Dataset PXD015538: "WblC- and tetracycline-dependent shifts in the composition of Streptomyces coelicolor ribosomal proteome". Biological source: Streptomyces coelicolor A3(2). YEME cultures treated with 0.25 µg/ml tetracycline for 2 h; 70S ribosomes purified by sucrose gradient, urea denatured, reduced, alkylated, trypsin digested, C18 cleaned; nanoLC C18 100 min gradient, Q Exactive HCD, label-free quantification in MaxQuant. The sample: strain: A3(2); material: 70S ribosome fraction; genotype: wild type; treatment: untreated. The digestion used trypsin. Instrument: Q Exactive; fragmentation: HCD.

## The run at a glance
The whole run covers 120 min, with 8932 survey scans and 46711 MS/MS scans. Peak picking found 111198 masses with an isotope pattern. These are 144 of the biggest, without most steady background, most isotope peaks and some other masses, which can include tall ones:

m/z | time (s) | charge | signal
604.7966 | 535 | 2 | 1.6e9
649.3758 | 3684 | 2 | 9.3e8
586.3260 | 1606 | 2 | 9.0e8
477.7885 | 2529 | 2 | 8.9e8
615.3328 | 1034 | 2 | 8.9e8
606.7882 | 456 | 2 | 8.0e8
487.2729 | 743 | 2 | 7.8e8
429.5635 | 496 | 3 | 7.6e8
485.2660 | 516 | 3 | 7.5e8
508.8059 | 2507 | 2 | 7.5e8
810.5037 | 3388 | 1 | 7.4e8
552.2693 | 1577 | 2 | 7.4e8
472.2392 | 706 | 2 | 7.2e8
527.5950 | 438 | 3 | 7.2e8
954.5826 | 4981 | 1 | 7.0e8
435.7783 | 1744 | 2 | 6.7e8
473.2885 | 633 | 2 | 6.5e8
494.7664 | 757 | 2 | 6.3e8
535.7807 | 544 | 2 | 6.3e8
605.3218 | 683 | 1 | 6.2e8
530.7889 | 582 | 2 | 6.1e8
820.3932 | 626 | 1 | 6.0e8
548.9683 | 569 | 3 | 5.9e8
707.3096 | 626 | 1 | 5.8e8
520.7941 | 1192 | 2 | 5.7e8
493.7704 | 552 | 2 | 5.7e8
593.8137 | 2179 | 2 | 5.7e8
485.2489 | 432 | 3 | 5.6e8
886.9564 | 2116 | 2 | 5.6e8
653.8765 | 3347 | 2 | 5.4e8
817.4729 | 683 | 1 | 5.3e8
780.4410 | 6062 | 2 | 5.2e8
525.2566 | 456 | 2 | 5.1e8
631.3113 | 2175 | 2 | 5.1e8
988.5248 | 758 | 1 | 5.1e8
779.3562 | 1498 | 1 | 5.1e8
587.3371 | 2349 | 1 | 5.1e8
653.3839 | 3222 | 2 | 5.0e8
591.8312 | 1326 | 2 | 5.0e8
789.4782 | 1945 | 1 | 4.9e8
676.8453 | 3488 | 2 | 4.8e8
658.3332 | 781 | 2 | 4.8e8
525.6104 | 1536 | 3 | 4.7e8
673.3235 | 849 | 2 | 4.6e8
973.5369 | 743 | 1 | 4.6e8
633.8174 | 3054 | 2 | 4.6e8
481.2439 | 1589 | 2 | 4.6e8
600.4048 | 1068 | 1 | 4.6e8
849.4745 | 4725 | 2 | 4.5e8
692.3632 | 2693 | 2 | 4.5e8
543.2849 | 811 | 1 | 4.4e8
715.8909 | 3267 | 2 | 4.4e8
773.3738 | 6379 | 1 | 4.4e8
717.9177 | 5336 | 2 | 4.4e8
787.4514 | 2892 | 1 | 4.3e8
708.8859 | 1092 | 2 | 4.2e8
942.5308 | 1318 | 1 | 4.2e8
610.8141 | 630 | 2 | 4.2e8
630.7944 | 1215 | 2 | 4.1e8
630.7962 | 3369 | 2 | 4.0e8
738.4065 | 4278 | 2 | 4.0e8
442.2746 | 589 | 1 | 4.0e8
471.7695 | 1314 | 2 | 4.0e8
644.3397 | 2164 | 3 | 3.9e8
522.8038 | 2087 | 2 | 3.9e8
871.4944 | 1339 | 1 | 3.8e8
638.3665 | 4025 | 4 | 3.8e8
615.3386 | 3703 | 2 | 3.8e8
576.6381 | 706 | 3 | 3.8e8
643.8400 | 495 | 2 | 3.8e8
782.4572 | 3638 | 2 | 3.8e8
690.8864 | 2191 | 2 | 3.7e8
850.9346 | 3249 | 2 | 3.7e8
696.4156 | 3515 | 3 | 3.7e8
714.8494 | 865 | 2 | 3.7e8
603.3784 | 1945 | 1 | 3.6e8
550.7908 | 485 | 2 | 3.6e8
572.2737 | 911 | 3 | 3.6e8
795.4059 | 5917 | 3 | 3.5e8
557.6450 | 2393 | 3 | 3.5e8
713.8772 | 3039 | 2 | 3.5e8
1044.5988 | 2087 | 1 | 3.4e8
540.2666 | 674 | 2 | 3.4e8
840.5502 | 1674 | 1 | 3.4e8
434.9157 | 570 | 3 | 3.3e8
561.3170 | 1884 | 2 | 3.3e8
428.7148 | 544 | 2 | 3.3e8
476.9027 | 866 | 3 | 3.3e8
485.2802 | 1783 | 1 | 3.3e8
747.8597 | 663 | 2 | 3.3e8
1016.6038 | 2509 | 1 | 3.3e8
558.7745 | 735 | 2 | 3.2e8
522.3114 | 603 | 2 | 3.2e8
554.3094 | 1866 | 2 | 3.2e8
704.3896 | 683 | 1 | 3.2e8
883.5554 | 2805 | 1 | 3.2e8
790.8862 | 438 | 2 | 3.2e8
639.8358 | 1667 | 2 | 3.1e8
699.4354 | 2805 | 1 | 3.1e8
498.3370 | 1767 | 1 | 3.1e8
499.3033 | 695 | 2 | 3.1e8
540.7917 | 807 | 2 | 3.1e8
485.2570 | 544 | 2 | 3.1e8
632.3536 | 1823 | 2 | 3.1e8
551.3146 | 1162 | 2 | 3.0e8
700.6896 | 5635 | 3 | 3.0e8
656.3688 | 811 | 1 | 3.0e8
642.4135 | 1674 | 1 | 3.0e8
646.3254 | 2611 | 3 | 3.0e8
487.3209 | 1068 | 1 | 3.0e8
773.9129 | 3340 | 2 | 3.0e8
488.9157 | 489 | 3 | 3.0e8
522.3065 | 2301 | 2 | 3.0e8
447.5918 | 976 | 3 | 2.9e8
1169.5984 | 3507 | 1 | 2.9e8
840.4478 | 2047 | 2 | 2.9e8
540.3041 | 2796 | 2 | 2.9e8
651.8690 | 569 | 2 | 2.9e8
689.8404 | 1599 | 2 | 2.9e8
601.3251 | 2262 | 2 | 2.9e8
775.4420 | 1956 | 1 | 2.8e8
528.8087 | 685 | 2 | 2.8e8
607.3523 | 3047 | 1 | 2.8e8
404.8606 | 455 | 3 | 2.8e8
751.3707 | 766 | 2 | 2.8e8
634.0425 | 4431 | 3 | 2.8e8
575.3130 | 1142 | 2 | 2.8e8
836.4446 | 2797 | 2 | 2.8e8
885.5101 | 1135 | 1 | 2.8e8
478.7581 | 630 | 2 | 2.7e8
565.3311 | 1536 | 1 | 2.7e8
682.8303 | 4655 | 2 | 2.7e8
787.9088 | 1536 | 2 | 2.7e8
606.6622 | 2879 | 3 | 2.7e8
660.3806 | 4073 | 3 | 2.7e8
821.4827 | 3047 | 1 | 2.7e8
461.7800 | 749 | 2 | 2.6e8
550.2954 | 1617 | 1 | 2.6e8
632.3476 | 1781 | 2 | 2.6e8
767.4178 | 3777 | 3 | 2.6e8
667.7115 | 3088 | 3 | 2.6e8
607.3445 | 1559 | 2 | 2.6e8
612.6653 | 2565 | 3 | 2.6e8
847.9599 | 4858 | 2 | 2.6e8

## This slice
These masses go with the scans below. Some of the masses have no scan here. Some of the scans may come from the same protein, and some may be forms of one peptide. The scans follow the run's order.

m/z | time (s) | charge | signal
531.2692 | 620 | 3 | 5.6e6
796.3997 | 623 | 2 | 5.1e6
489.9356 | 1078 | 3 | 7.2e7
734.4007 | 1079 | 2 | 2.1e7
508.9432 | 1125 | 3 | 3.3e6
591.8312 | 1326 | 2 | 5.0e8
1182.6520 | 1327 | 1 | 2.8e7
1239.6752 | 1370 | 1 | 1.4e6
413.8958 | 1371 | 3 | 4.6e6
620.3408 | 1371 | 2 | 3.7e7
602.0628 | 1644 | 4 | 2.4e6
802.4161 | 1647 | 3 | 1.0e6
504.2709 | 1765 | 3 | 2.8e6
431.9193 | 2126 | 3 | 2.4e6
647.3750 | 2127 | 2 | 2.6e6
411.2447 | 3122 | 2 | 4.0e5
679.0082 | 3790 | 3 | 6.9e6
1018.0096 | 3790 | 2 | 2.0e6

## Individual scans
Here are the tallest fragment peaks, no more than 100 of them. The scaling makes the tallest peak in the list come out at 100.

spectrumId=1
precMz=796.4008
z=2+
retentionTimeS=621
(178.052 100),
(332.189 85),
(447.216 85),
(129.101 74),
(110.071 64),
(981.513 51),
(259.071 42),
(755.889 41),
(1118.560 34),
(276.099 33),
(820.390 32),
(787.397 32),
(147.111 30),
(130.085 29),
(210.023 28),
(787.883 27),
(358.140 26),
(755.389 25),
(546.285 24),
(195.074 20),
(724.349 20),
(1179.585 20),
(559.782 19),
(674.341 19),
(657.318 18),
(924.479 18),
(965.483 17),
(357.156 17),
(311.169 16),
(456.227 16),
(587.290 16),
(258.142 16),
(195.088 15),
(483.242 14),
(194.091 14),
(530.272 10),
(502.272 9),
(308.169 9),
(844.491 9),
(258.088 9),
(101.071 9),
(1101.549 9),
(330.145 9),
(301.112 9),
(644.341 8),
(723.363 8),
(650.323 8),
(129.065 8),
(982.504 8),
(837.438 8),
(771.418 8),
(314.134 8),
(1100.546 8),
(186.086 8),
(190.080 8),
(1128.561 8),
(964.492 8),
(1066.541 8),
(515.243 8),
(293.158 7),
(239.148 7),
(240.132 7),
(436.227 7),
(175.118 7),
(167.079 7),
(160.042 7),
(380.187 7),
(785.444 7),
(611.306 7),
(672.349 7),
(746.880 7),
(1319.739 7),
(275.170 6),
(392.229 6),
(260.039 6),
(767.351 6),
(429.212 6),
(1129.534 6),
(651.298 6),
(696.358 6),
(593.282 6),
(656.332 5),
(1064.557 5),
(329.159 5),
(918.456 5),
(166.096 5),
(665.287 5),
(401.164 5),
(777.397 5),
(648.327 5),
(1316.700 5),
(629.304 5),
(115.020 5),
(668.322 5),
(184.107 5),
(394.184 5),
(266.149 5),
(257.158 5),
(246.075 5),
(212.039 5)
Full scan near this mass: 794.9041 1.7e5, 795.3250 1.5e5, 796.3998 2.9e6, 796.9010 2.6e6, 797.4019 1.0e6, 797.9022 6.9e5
Fragment annotation:
- 147.111: y1 +K
- 275.170: y2 +Q
- 332.189: y3 +G
- 447.216: y4 +N(+0.98)
- 546.285: y5 +V
- 674.341: y6 +Q
- 924.479: y8 +HI
- 981.513: y9 +G
- 1118.560: y10 +H
- 559.782: y10++
- 1316.700: y12 +VV
- 276.099: b2 +QM(+15.99)
- 668.322: b6
- 918.456: b8 +HI
- 129.101: y1-H2O
- 130.085: y1-NH3
- 257.158: y2-H2O
- 258.142: y2-NH3
- 657.318: y6-NH3
- 964.492: y9-NH3
- 1101.549: y10-NH3
- 258.088: b2-H2O
- 259.071: b2-NH3
- 311.169: b3-CH4SO
- 357.156: b3-H2O
- 358.140: b3-NH3
- 456.227: b4-H2O
- 593.282: b5-H2O
- 651.298: b6-NH3
- 394.184: b7-H2O++
- 515.243: b9-NH3++
- 1128.561: b10-NH3
- 650.323: b12-H2O++
- 101.071: a1
- 787.397: p-H2O++
- 787.883: p-NH3++
- 186.086: internal-GQ
- 195.088: internal-HG
- 301.112: internal-N(+0.98)GQ
- 308.169: internal-GHI
- 436.227: internal-GHIQ
- 110.071: imm H
Peptide: QM(+15.99)VVHGHIQVN(+0.98)GQK (high)

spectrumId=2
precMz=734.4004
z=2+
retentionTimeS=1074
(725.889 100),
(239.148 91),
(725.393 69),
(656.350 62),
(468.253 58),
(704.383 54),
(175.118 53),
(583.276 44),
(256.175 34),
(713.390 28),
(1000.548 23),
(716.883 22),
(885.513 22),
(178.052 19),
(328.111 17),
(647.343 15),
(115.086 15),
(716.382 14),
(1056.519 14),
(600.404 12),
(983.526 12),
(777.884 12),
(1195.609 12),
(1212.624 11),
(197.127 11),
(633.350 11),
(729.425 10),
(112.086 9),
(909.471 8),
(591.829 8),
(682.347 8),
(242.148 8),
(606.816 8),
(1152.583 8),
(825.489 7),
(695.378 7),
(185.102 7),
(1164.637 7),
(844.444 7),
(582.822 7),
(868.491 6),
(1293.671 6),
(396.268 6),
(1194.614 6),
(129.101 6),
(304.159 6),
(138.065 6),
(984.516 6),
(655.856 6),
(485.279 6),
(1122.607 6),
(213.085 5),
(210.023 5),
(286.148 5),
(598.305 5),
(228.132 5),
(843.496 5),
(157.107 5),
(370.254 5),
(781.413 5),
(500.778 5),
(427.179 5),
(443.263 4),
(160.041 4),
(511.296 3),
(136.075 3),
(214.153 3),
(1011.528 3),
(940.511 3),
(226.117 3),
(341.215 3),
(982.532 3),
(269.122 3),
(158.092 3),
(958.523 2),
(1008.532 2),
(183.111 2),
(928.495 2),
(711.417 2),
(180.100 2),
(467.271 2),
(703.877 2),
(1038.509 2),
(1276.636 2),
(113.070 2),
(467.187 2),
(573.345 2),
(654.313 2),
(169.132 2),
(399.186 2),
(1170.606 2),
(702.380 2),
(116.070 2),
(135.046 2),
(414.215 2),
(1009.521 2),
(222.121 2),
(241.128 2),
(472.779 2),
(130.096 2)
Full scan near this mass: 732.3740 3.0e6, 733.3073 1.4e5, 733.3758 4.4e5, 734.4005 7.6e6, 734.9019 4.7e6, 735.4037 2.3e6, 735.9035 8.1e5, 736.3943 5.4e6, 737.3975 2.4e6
Fragment annotation:
- 175.118: y1 +R
- 304.159: y2 +E
- 885.513: y7
- 443.263: y7++
- 1000.548: y8 +D
- 500.778: y8++
- 1212.624: y10 +PD
- 606.816: y10++
- 256.175: b2 +VR
- 468.253: b4 +PD
- 583.276: b5 +D
- 682.347: b6 +V
- 781.413: b7 +V
- 909.471: b8 +Q
- 1008.532: b9 +V
- 1164.637: b10 +R
- 582.822: b10++
- 1293.671: b11 +E
- 647.343: b11++
- 157.107: y1-H2O
- 158.092: y1-NH3
- 286.148: y2-H2O
- 868.491: y7-NH3
- 982.532: y8-H2O
- 983.526: y8-NH3
- 1194.614: y10-H2O
- 598.305: y10-NH3++
- 239.148: b2-NH3
- 725.393: p-H2O++
- 725.889: p-NH3++
- 213.085: internal-PD
- 228.132: internal-VQ
- 328.111: internal-PDD
- 427.179: internal-PDDV
- 112.086: imm R-NH3
Peptide: VRPDDVVQVRER (high)

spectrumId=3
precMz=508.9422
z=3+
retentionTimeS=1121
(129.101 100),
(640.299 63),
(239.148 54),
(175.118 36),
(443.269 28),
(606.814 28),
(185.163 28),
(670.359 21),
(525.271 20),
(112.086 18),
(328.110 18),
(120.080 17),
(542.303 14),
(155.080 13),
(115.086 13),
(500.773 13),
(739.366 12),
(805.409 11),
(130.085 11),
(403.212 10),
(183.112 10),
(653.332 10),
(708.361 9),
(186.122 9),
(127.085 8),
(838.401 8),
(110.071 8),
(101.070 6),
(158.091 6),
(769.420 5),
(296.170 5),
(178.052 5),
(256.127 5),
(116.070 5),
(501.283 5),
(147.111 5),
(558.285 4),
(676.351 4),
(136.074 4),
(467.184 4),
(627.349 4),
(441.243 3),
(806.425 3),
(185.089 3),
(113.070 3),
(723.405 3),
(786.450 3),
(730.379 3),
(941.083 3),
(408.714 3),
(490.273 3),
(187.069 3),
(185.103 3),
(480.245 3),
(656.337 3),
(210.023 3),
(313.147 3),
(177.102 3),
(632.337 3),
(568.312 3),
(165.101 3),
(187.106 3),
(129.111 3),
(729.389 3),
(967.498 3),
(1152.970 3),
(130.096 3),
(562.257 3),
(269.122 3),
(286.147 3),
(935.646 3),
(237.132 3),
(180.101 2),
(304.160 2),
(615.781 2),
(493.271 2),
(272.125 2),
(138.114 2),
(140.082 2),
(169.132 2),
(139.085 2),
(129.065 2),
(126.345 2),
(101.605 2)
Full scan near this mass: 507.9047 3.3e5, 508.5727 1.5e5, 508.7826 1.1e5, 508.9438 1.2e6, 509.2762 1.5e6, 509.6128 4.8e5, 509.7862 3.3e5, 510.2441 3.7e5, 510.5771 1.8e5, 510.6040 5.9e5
Compared with scan 2, this peptide measures about 57.02 Da heavier. Shared peaks include that scan's y1, y2, y7++, y8++ and y10++. Shifted by that mass: scan 2's b4 to 525.271, b5 to 640.299, b6 to 739.366.
Fragment annotation:
- 175.118: y1 +R
- 304.160: y2 +E
- 786.450: y6
- 443.269: y7++ +V
- 500.773: y8++ +D
- 558.285: y9++ +D
- 606.814: y10++ +P
- 525.271: b4
- 640.299: b5 +D
- 739.366: b6 +V
- 158.091: y1-NH3
- 286.147: y2-H2O
- 542.303: y4-NH3
- 670.359: y5-NH3
- 769.420: y6-NH3
- 676.351: y11-NH3++
- 296.170: b2-NH3
- 129.101: a1
- 328.110: internal-PDD
- 101.070: imm Q
- 112.086: imm R-NH3
- 129.111: imm R
Peptide: (+57.02)-VRPDDVVQVRER (medium)

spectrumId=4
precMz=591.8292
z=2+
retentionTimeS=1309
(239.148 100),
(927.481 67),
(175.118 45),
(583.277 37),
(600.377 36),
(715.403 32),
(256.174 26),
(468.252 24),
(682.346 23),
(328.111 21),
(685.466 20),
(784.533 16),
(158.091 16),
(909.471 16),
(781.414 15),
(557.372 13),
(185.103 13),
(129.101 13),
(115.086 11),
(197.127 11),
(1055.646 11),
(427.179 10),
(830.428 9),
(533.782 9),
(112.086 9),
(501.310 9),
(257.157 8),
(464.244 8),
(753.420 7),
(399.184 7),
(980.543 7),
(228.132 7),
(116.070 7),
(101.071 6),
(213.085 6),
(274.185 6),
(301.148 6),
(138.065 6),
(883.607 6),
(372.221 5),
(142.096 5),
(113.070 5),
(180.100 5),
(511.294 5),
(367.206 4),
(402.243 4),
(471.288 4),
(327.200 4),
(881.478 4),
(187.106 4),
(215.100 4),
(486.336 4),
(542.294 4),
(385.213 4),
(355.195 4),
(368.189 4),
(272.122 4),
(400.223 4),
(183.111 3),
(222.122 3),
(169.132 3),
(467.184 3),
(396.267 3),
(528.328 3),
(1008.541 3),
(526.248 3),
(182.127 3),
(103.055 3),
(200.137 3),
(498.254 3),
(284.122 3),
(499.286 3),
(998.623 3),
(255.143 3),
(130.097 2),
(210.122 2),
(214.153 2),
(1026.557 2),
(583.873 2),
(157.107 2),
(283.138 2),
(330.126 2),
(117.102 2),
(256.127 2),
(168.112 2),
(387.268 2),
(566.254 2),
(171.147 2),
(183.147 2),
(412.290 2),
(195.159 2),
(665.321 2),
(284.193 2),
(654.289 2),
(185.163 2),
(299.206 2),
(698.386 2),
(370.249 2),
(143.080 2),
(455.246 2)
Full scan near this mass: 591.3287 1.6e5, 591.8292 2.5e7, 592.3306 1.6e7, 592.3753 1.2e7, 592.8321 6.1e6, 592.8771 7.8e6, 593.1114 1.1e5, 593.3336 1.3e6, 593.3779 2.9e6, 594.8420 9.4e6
Relative to scan 2, the neutral mass is about 285.14 Da lighter. Recurring here: that scan's b2, b4, b5, b6, b7, b8, b9 and y1. Moved by the same mass, divided by the ion's charge: that scan's y7 to 600.377 (y5 here), y8 to 715.403 (y6 here), y10 to 927.481 (y8 here), y10++ to 464.244 (y8++ here).
Fragment annotation:
- 175.118: y1 +R
- 274.185: y2 +V
- 402.243: y3 +Q
- 501.310: y4 +V
- 600.377: y5 +V
- 715.403: y6 +D
- 830.428: y7 +D
- 927.481: y8 +P
- 464.244: y8++
- 542.294: y9++ +R
- 256.174: b2 +VR
- 468.252: b4 +PD
- 583.277: b5 +D
- 682.346: b6 +V
- 781.414: b7 +V
- 909.471: b8 +Q
- 1008.541: b9 +V
- 157.107: y1-H2O
- 158.091: y1-NH3
- 257.157: y2-NH3
- 385.213: y3-NH3
- 533.782: y9-NH3++
- 239.148: b2-NH3
- 566.254: b5-NH3
- 283.138: b5-H2O++
- 665.321: b6-NH3
- 753.420: a7
- 881.478: a8
- 980.543: a9
- 187.106: internal-DV-CO
- 200.137: internal-VQ-CO
- 213.085: internal-PD
- 215.100: internal-DV
- 228.132: internal-VQ
- 327.200: internal-VVQ
- 328.111: internal-PDD
- 330.126: internal-DDV
- 427.179: internal-PDDV
- 526.248: internal-PDDVV
- 101.071: imm Q
- 112.086: imm R-NH3
Peptide: VRPDDVVQVR (high)
Likely co-fragmented peptide: KGDVVKAVIVR (2+, m/z 592.38): b3 301.148, y3 387.268, y4 486.336, b5 499.286, y5 557.372, y6 685.466, y7 784.533, y9 998.623, y10 1055.646

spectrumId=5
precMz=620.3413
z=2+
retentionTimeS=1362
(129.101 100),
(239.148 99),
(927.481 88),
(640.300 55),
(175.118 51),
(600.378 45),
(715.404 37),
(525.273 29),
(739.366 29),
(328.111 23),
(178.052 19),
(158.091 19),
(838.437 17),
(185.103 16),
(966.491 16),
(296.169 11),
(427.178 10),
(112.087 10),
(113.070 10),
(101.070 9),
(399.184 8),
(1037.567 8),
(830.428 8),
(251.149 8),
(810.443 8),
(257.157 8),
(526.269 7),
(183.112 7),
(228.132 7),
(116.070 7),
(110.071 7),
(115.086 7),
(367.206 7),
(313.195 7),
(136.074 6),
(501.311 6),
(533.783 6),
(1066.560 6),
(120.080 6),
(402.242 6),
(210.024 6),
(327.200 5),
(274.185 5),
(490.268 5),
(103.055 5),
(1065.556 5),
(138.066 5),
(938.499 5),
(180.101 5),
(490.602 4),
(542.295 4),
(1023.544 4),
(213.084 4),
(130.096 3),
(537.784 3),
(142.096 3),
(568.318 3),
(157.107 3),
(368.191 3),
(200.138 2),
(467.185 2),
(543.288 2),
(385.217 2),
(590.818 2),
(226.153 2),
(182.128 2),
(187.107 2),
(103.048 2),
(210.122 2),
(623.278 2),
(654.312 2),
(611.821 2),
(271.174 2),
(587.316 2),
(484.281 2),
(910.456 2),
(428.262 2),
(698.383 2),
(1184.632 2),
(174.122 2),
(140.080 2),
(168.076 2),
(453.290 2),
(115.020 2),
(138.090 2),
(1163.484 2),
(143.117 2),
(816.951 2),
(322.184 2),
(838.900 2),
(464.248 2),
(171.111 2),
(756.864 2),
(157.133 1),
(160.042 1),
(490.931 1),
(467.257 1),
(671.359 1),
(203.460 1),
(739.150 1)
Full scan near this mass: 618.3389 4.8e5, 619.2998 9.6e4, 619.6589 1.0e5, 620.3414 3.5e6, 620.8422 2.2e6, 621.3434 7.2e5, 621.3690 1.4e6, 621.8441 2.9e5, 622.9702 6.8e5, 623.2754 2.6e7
Against scan 4, the neutral mass is about 57.02 Da heavier. Shared peaks include that scan's y3, y4, y5, y6, y7, y8, y8++ and y9++. Shifted by that mass: scan 4's b2 to 313.195, b4 to 525.273, b5 to 640.300, b6 to 739.366, b7 to 838.437.
Fragment annotation:
- 175.118: y1 +R
- 274.185: y2 +V
- 402.242: y3 +Q
- 501.311: y4 +V
- 600.378: y5 +V
- 715.404: y6 +D
- 830.428: y7 +D
- 927.481: y8 +P
- 464.248: y8++
- 542.295: y9++ +R
- 313.195: b2 +(+57.02)-VR
- 525.273: b4 +PD
- 640.300: b5 +D
- 739.366: b6 +V
- 838.437: b7 +V
- 966.491: b8 +Q
- 1065.556: b9 +V
- 157.107: y1-H2O
- 158.091: y1-NH3
- 257.157: y2-NH3
- 385.217: y3-NH3
- 484.281: y4-NH3
- 698.383: y6-NH3
- 910.456: y8-NH3
- 1066.560: y9-NH3
- 533.783: y9-NH3++
- 296.169: b2-NH3
- 623.278: b5-NH3
- 129.101: a1
- 810.443: a7
- 938.499: a8
- 1037.567: a9
- 611.821: p-NH3++
- 200.138: internal-VQ-CO
- 213.084: internal-PD
- 228.132: internal-VQ
- 327.200: internal-VVQ
- 328.111: internal-PDD
- 427.178: internal-PDDV
- 101.070: imm Q
- 112.087: imm R-NH3
Peptide: (+57.02)-VRPDDVVQVR (fairly high)

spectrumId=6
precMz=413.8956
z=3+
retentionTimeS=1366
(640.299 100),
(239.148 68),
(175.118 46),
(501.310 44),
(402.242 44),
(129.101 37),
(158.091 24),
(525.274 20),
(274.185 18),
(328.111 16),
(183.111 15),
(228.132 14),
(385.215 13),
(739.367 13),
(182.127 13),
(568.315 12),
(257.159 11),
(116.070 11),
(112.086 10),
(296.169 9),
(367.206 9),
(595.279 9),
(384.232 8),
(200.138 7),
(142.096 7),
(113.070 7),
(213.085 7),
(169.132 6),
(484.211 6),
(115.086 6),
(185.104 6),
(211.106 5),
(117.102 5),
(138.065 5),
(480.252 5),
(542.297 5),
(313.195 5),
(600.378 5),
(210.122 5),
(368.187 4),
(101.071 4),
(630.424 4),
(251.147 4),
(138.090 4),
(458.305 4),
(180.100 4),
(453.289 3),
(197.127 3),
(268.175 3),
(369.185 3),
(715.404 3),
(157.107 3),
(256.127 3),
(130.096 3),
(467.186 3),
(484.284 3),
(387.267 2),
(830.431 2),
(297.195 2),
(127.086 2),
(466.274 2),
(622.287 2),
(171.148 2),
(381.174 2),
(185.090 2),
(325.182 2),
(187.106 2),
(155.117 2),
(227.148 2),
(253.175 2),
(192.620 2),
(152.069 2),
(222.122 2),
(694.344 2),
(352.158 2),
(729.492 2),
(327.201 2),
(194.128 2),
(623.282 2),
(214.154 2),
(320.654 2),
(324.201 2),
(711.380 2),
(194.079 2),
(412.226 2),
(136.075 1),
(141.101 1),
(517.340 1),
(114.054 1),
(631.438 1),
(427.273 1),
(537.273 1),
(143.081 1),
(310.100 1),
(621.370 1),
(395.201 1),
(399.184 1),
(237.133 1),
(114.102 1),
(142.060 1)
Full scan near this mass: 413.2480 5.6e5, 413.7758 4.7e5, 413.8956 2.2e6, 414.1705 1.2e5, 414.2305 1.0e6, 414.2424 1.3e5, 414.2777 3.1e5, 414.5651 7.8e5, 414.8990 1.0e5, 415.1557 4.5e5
Same neutral mass as scan 5, at another charge and at about the same time. Shared peaks include that scan's y1, y2, y3, y4, y5, y6, y7 and y9++.
Fragment annotation:
- 175.118: y1 +R
- 274.185: y2 +V
- 402.242: y3 +Q
- 501.310: y4 +V
- 600.378: y5 +V
- 715.404: y6 +D
- 830.431: y7 +D
- 542.297: y9++ +RP
- 313.195: b2 +(+57.02)-VR
- 525.274: b4 +PD
- 640.299: b5 +D
- 320.654: b5++
- 739.367: b6 +V
- 157.107: y1-H2O
- 158.091: y1-NH3
- 257.159: y2-NH3
- 384.232: y3-H2O
- 385.215: y3-NH3
- 484.284: y4-NH3
- 296.169: b2-NH3
- 622.287: b5-H2O
- 129.101: a1
- 185.090: internal-PD-CO
- 200.138: internal-VQ-CO
- 213.085: internal-PD
- 228.132: internal-VQ
- 327.201: internal-VVQ
- 328.111: internal-PDD
- 369.185: internal-RPD
- 484.211: internal-RPDD
- 101.071: imm Q
- 112.086: imm R-NH3
Peptide: (+57.02)-VRPDDVVQVR (fairly high)

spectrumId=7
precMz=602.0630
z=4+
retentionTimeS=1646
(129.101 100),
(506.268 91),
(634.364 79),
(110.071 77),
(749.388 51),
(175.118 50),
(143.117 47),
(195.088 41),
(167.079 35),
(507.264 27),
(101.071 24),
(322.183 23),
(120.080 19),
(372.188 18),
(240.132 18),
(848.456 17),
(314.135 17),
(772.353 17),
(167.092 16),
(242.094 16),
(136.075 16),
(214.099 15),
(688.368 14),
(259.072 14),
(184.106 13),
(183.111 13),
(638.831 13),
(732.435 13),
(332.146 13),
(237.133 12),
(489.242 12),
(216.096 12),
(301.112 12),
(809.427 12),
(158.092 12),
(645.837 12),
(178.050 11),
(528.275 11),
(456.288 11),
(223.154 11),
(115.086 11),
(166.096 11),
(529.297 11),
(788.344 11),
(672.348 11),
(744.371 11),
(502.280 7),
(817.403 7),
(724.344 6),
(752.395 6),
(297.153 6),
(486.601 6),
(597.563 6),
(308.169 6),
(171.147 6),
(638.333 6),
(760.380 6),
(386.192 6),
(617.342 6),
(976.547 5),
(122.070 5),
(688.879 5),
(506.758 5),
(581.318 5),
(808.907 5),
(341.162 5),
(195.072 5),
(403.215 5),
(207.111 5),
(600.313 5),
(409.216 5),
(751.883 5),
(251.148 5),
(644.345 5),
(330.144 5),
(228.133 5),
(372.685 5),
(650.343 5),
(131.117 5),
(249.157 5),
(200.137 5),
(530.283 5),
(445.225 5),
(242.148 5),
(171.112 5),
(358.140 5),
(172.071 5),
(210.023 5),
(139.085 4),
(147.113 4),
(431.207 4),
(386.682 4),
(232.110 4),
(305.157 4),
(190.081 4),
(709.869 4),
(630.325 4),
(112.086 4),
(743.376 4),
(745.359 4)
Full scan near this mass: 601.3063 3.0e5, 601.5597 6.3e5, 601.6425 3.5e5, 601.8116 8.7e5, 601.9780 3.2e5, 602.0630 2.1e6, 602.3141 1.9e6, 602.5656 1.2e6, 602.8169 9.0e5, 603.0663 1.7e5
Fragment annotation:
- 175.118: y1 +R
- 322.183: y2 +F
- 409.216: y3 +S
- 506.268: y4 +P
- 634.364: y5 +K
- 749.388: y6 +D
- 848.456: y7 +V
- 976.547: y8 +K
- 581.318: y10++ +GQ
- 638.831: y11++ +N(+0.98)
- 688.368: y12++ +V
- 752.395: y13++ +Q
- 158.092: y1-NH3
- 305.157: y2-NH3
- 489.242: y4-NH3
- 617.342: y5-NH3
- 242.094: b2-H2O
- 341.162: b3-H2O
- 772.353: b7-NH3
- 386.682: b7-NH3++
- 506.758: b9-H2O++
- 101.071: a1
- 232.110: a2
- 597.563: p-H2O++++
- 200.137: internal-QV-CO
- 223.154: internal-HI-CO
- 228.133: internal-QV
- 237.133: internal-VH
- 242.148: internal-IQ
- 251.148: internal-HI
- 301.112: internal-N(+0.98)GQ
- 308.169: internal-GHI
- 332.146: internal-HGH
- 445.225: internal-HGHI
- 110.071: imm H
- 112.086: imm R-NH3
- 120.080: imm F
Peptide: QMVVHGHIQVN(+0.98)GQKVDKPSFR (high)

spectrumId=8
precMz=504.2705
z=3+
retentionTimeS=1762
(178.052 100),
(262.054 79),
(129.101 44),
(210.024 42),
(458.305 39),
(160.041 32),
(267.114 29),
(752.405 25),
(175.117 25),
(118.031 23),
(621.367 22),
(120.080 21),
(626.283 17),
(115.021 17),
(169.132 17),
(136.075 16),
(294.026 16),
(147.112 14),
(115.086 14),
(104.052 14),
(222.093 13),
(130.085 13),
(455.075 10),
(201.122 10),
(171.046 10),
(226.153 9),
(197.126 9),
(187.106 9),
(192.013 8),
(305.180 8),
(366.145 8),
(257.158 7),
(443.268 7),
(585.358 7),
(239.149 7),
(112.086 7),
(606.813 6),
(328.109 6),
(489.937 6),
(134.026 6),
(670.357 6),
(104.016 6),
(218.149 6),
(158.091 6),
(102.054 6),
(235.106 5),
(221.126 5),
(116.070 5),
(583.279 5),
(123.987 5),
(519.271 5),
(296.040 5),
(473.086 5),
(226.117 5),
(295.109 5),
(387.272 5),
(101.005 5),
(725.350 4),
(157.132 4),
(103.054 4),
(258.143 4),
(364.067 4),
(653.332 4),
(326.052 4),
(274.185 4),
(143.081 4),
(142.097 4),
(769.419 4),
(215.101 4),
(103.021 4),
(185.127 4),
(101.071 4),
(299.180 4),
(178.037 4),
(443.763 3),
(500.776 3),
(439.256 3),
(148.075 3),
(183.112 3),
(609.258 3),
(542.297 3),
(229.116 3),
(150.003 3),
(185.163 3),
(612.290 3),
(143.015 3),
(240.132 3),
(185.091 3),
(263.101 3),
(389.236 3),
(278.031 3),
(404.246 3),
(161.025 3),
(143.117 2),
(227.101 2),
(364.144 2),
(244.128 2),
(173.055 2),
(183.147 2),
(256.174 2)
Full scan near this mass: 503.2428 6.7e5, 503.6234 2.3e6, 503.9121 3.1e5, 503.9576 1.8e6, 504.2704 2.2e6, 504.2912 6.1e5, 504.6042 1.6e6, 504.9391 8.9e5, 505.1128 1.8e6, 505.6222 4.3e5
Fragment annotation:
- 175.117: y1 +R
- 443.268: y7++
- 500.776: y8++ +D
- 606.813: y10++ +PD
- 143.081: b1 +(+43.01)-V
- 299.180: b2 +R
- 626.283: b5 +PDD
- 725.350: b6 +V
- 158.091: y1-NH3
- 542.297: y4-NH3
- 670.357: y5-NH3
- 769.419: y6-NH3
- 609.258: b5-NH3
- 115.086: a1
- 101.071: imm Q
- 102.054: imm E
- 112.086: imm R-NH3
Peptide: (+43.01)-VRPDDVVQVRER (very low)

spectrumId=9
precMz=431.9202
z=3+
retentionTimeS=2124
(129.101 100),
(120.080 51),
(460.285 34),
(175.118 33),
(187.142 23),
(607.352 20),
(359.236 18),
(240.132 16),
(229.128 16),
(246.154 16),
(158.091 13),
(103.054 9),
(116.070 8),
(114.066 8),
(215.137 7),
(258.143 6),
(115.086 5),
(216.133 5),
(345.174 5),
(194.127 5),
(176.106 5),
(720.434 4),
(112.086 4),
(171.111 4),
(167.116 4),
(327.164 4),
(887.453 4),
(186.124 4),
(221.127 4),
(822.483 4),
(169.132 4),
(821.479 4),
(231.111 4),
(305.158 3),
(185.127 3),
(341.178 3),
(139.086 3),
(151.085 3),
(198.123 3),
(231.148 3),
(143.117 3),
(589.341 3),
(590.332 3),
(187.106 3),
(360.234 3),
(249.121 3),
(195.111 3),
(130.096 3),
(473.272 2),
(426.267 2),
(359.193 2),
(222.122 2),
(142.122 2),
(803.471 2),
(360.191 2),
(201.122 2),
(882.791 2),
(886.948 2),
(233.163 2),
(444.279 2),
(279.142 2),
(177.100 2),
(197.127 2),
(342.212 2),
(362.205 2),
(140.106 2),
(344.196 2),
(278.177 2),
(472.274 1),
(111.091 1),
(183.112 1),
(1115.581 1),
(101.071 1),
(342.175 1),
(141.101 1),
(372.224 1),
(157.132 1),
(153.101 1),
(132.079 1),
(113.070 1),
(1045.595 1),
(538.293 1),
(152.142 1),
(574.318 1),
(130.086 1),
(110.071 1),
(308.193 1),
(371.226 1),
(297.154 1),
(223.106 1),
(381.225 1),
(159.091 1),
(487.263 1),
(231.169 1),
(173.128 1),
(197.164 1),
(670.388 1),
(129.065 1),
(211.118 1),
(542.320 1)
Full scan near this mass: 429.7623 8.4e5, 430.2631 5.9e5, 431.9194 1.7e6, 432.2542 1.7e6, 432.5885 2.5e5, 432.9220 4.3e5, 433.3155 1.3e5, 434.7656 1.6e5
Fragment annotation:
- 175.118: y1 +R
- 246.154: y2 +A
- 359.236: y3 +I
- 460.285: y4 +T
- 607.352: y5 +F
- 720.434: y6 +L
- 821.479: y7 +T
- 216.133: b2 +SK
- 345.174: b3 +E
- 473.272: b4 +K
- 574.318: b5 +T
- 158.091: y1-NH3
- 229.128: y2-NH3
- 342.212: y3-NH3
- 589.341: y5-H2O
- 803.471: y7-H2O
- 198.123: b2-H2O
- 327.164: b3-H2O
- 157.132: internal-IA-CO
- 185.127: internal-IA
- 187.142: internal-TL-CO
- 197.127: internal-TL-H2O
- 215.137: internal-TL
- 221.127: internal-FT-CO
- 231.111: internal-FT-H2O
- 240.132: internal-KE-H2O
- 249.121: internal-FT
- 258.143: internal-KE
- 344.196: internal-TLF-H2O
- 362.205: internal-TLF
- 472.274: internal-EKTL
- 112.086: imm R-NH3
- 120.080: imm F
Peptide: SKEKTLFTIAR (high)

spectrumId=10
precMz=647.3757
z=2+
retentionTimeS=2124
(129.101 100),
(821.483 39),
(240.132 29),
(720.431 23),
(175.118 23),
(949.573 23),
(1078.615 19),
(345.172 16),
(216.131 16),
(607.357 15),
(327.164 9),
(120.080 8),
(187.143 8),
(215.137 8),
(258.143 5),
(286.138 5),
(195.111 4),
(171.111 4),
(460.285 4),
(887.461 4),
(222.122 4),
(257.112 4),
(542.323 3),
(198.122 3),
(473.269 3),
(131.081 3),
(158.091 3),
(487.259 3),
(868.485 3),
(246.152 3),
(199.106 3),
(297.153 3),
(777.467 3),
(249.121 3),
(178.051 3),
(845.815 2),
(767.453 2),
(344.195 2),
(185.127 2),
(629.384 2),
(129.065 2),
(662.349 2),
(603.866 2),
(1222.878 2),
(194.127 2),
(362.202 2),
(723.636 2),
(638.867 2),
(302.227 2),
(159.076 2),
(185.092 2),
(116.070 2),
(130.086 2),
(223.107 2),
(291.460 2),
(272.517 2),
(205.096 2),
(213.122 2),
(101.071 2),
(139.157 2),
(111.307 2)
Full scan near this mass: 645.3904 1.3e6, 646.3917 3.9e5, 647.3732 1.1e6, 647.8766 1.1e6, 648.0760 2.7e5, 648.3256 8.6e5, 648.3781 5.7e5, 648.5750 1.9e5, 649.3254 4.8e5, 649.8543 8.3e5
Same neutral mass as scan 9, in a different charge state and at about the same time. Recurring here: scan 9's b3, b4, y1, y2, y4, y5, y6 and y7.
Fragment annotation:
- 175.118: y1 +R
- 246.152: y2 +A
- 460.285: y4 +TI
- 607.357: y5 +F
- 720.431: y6 +L
- 821.483: y7 +T
- 949.573: y8 +K
- 1078.615: y9 +E
- 603.866: y10++ +K
- 216.131: b2 +SK
- 345.172: b3 +E
- 473.269: b4 +K
- 158.091: y1-NH3
- 198.122: b2-H2O
- 199.106: b2-NH3
- 327.164: b3-H2O
- 638.867: p-NH3++
- 185.127: internal-IA
- 187.143: internal-TL-CO
- 215.137: internal-TL
- 240.132: internal-KE-H2O
- 249.121: internal-FT
- 258.143: internal-KE
- 344.195: internal-TLF-H2O
- 362.202: internal-TLF
- 120.080: imm F
Peptide: SKEKTLFTIAR (high)

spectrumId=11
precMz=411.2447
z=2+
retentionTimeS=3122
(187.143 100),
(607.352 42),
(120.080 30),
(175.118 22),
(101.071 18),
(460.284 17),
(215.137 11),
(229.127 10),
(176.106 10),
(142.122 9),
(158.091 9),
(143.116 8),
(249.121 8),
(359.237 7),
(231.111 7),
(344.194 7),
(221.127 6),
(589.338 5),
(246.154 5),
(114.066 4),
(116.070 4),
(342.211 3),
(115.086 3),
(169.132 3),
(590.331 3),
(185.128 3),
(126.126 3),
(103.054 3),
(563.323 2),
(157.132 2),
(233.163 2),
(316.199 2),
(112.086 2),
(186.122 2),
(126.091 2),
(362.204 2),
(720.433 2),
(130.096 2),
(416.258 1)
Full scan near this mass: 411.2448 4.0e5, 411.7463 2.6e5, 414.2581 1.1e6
Compared with scan 10, this peptide measures about 472.26 Da lighter. Recurring here: scan 10's y1, y2, y4, y5 and y6.
Fragment annotation:
- 175.118: y1 +R
- 246.154: y2 +A
- 359.237: y3 +I
- 460.284: y4 +T
- 607.352: y5 +F
- 720.433: y6 +L
- 215.137: b2 +TL
- 362.204: b3 +F
- 158.091: y1-NH3
- 229.127: y2-NH3
- 342.211: y3-NH3
- 589.338: y5-H2O
- 590.331: y5-NH3
- 344.194: b3-H2O
- 187.143: a2
- 157.132: internal-IA-CO
- 185.128: internal-IA
- 221.127: internal-FT-CO
- 231.111: internal-FT-H2O
- 249.121: internal-FT
- 112.086: imm R-NH3
- 120.080: imm F
Peptide: TLFTIAR (high)

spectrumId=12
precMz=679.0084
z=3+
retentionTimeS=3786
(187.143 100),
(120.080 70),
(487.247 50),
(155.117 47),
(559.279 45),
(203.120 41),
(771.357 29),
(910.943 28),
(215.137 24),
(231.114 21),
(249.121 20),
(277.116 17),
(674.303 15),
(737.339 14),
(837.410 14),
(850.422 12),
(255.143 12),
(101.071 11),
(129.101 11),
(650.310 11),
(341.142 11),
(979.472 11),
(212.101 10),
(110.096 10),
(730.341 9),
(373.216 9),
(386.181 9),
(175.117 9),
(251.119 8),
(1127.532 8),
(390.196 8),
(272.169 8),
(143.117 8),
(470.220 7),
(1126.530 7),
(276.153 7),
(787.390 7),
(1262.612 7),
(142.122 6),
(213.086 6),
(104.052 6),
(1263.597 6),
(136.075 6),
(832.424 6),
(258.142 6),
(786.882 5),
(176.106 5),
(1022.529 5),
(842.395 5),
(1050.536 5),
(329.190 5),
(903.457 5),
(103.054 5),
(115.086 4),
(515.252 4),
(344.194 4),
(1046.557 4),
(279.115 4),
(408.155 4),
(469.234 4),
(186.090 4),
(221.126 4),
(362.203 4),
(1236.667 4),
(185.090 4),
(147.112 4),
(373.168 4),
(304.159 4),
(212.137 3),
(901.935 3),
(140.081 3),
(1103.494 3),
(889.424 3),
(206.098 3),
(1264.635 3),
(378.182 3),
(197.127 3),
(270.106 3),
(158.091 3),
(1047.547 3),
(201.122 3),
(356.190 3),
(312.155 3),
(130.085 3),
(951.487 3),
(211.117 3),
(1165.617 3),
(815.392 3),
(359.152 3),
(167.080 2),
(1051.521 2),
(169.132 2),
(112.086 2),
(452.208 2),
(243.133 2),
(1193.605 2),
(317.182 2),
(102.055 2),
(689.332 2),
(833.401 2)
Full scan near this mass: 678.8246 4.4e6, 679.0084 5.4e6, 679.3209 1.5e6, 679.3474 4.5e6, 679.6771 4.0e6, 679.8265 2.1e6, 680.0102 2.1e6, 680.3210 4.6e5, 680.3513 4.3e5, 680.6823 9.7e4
Against scan 11, the neutral mass is about 1213.53 Da heavier. The peaks in common include scan 11's b2, b3 and y1.
Fragment annotation:
- 175.117: y1 +R
- 272.169: y2 +P
- 373.216: y3 +T
- 559.279: y5 +GE
- 674.303: y6 +D
- 771.357: y7 +P
- 386.181: y7++
- 842.395: y8 +A
- 1103.494: y11 +GGF
- 730.341: y14++ +ARE
- 786.882: y15++ +I
- 837.410: y16++ +T
- 910.943: y17++ +F
- 215.137: b2 +TL
- 362.203: b3 +F
- 1046.557: b10
- 158.091: y1-NH3
- 255.143: y2-NH3
- 356.190: y3-NH3
- 901.935: y17-H2O++
- 197.127: b2-H2O
- 344.194: b3-H2O
- 187.143: a2
- 185.090: internal-PD-CO
- 213.086: internal-PD
- 221.126: internal-FT-CO
- 249.121: internal-FT
- 270.106: internal-PDG
- 341.142: internal-APDG
- 102.055: imm E
- 112.086: imm R-NH3
- 120.080: imm F
- 787.390: y15++ iso1
Peptide: TLFTIAREGGFAPDGETPR (high)
Likely co-fragmented peptide: VMFELSYPNEK (2+, m/z 678.82): y1 147.112, b2 231.114, y2 276.153, b3 378.182, y3 390.196, y4 487.247, y5 650.310, y6 737.339, y7 850.422, y9 1126.530

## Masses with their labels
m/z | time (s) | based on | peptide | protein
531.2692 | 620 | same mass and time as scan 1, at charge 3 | QM(+15.99)VVHGHIQVN(+0.98)GQK | rpsD
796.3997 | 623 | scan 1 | QM(+15.99)VVHGHIQVN(+0.98)GQK | rpsD
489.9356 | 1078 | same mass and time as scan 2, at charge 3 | VRPDDVVQVRER | rpsD
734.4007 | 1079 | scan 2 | VRPDDVVQVRER | rpsD
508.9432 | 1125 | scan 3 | (+57.02)-VRPDDVVQVRER (uncertain) | rpsD, if the peptide is right
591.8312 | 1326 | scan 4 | VRPDDVVQVR | rpsD
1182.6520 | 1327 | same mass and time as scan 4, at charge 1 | VRPDDVVQVR | rpsD
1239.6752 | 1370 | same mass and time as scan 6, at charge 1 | (+57.02)-VRPDDVVQVR | rpsD
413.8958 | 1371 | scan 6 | (+57.02)-VRPDDVVQVR | rpsD
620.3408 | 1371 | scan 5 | (+57.02)-VRPDDVVQVR | rpsD
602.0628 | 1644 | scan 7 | QMVVHGHIQVN(+0.98)GQKVDKPSFR | rpsD
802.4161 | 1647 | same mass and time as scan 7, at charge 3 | QMVVHGHIQVN(+0.98)GQKVDKPSFR | rpsD
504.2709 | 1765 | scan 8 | (+43.01)-VRPDDVVQVRER (only a guess) | rpsD, if the peptide is right
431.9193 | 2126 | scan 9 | SKEKTLFTIAR | rpsD
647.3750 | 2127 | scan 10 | SKEKTLFTIAR | rpsD
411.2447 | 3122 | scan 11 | TLFTIAR | rpsD
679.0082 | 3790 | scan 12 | TLFTIAREGGFAPDGETPR | rpsD
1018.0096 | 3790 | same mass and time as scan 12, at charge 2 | TLFTIAREGGFAPDGETPR | rpsD

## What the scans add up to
- Scans 1, 2, 4, 5, 6, 7, 9, 10, 11 and 12: 7 peptides of Small ribosomal subunit protein uS4 (rpsD, Q9KXP5). These scans cover residues 112-167 of its 204 residues. Scans 3 and 8 may belong here too.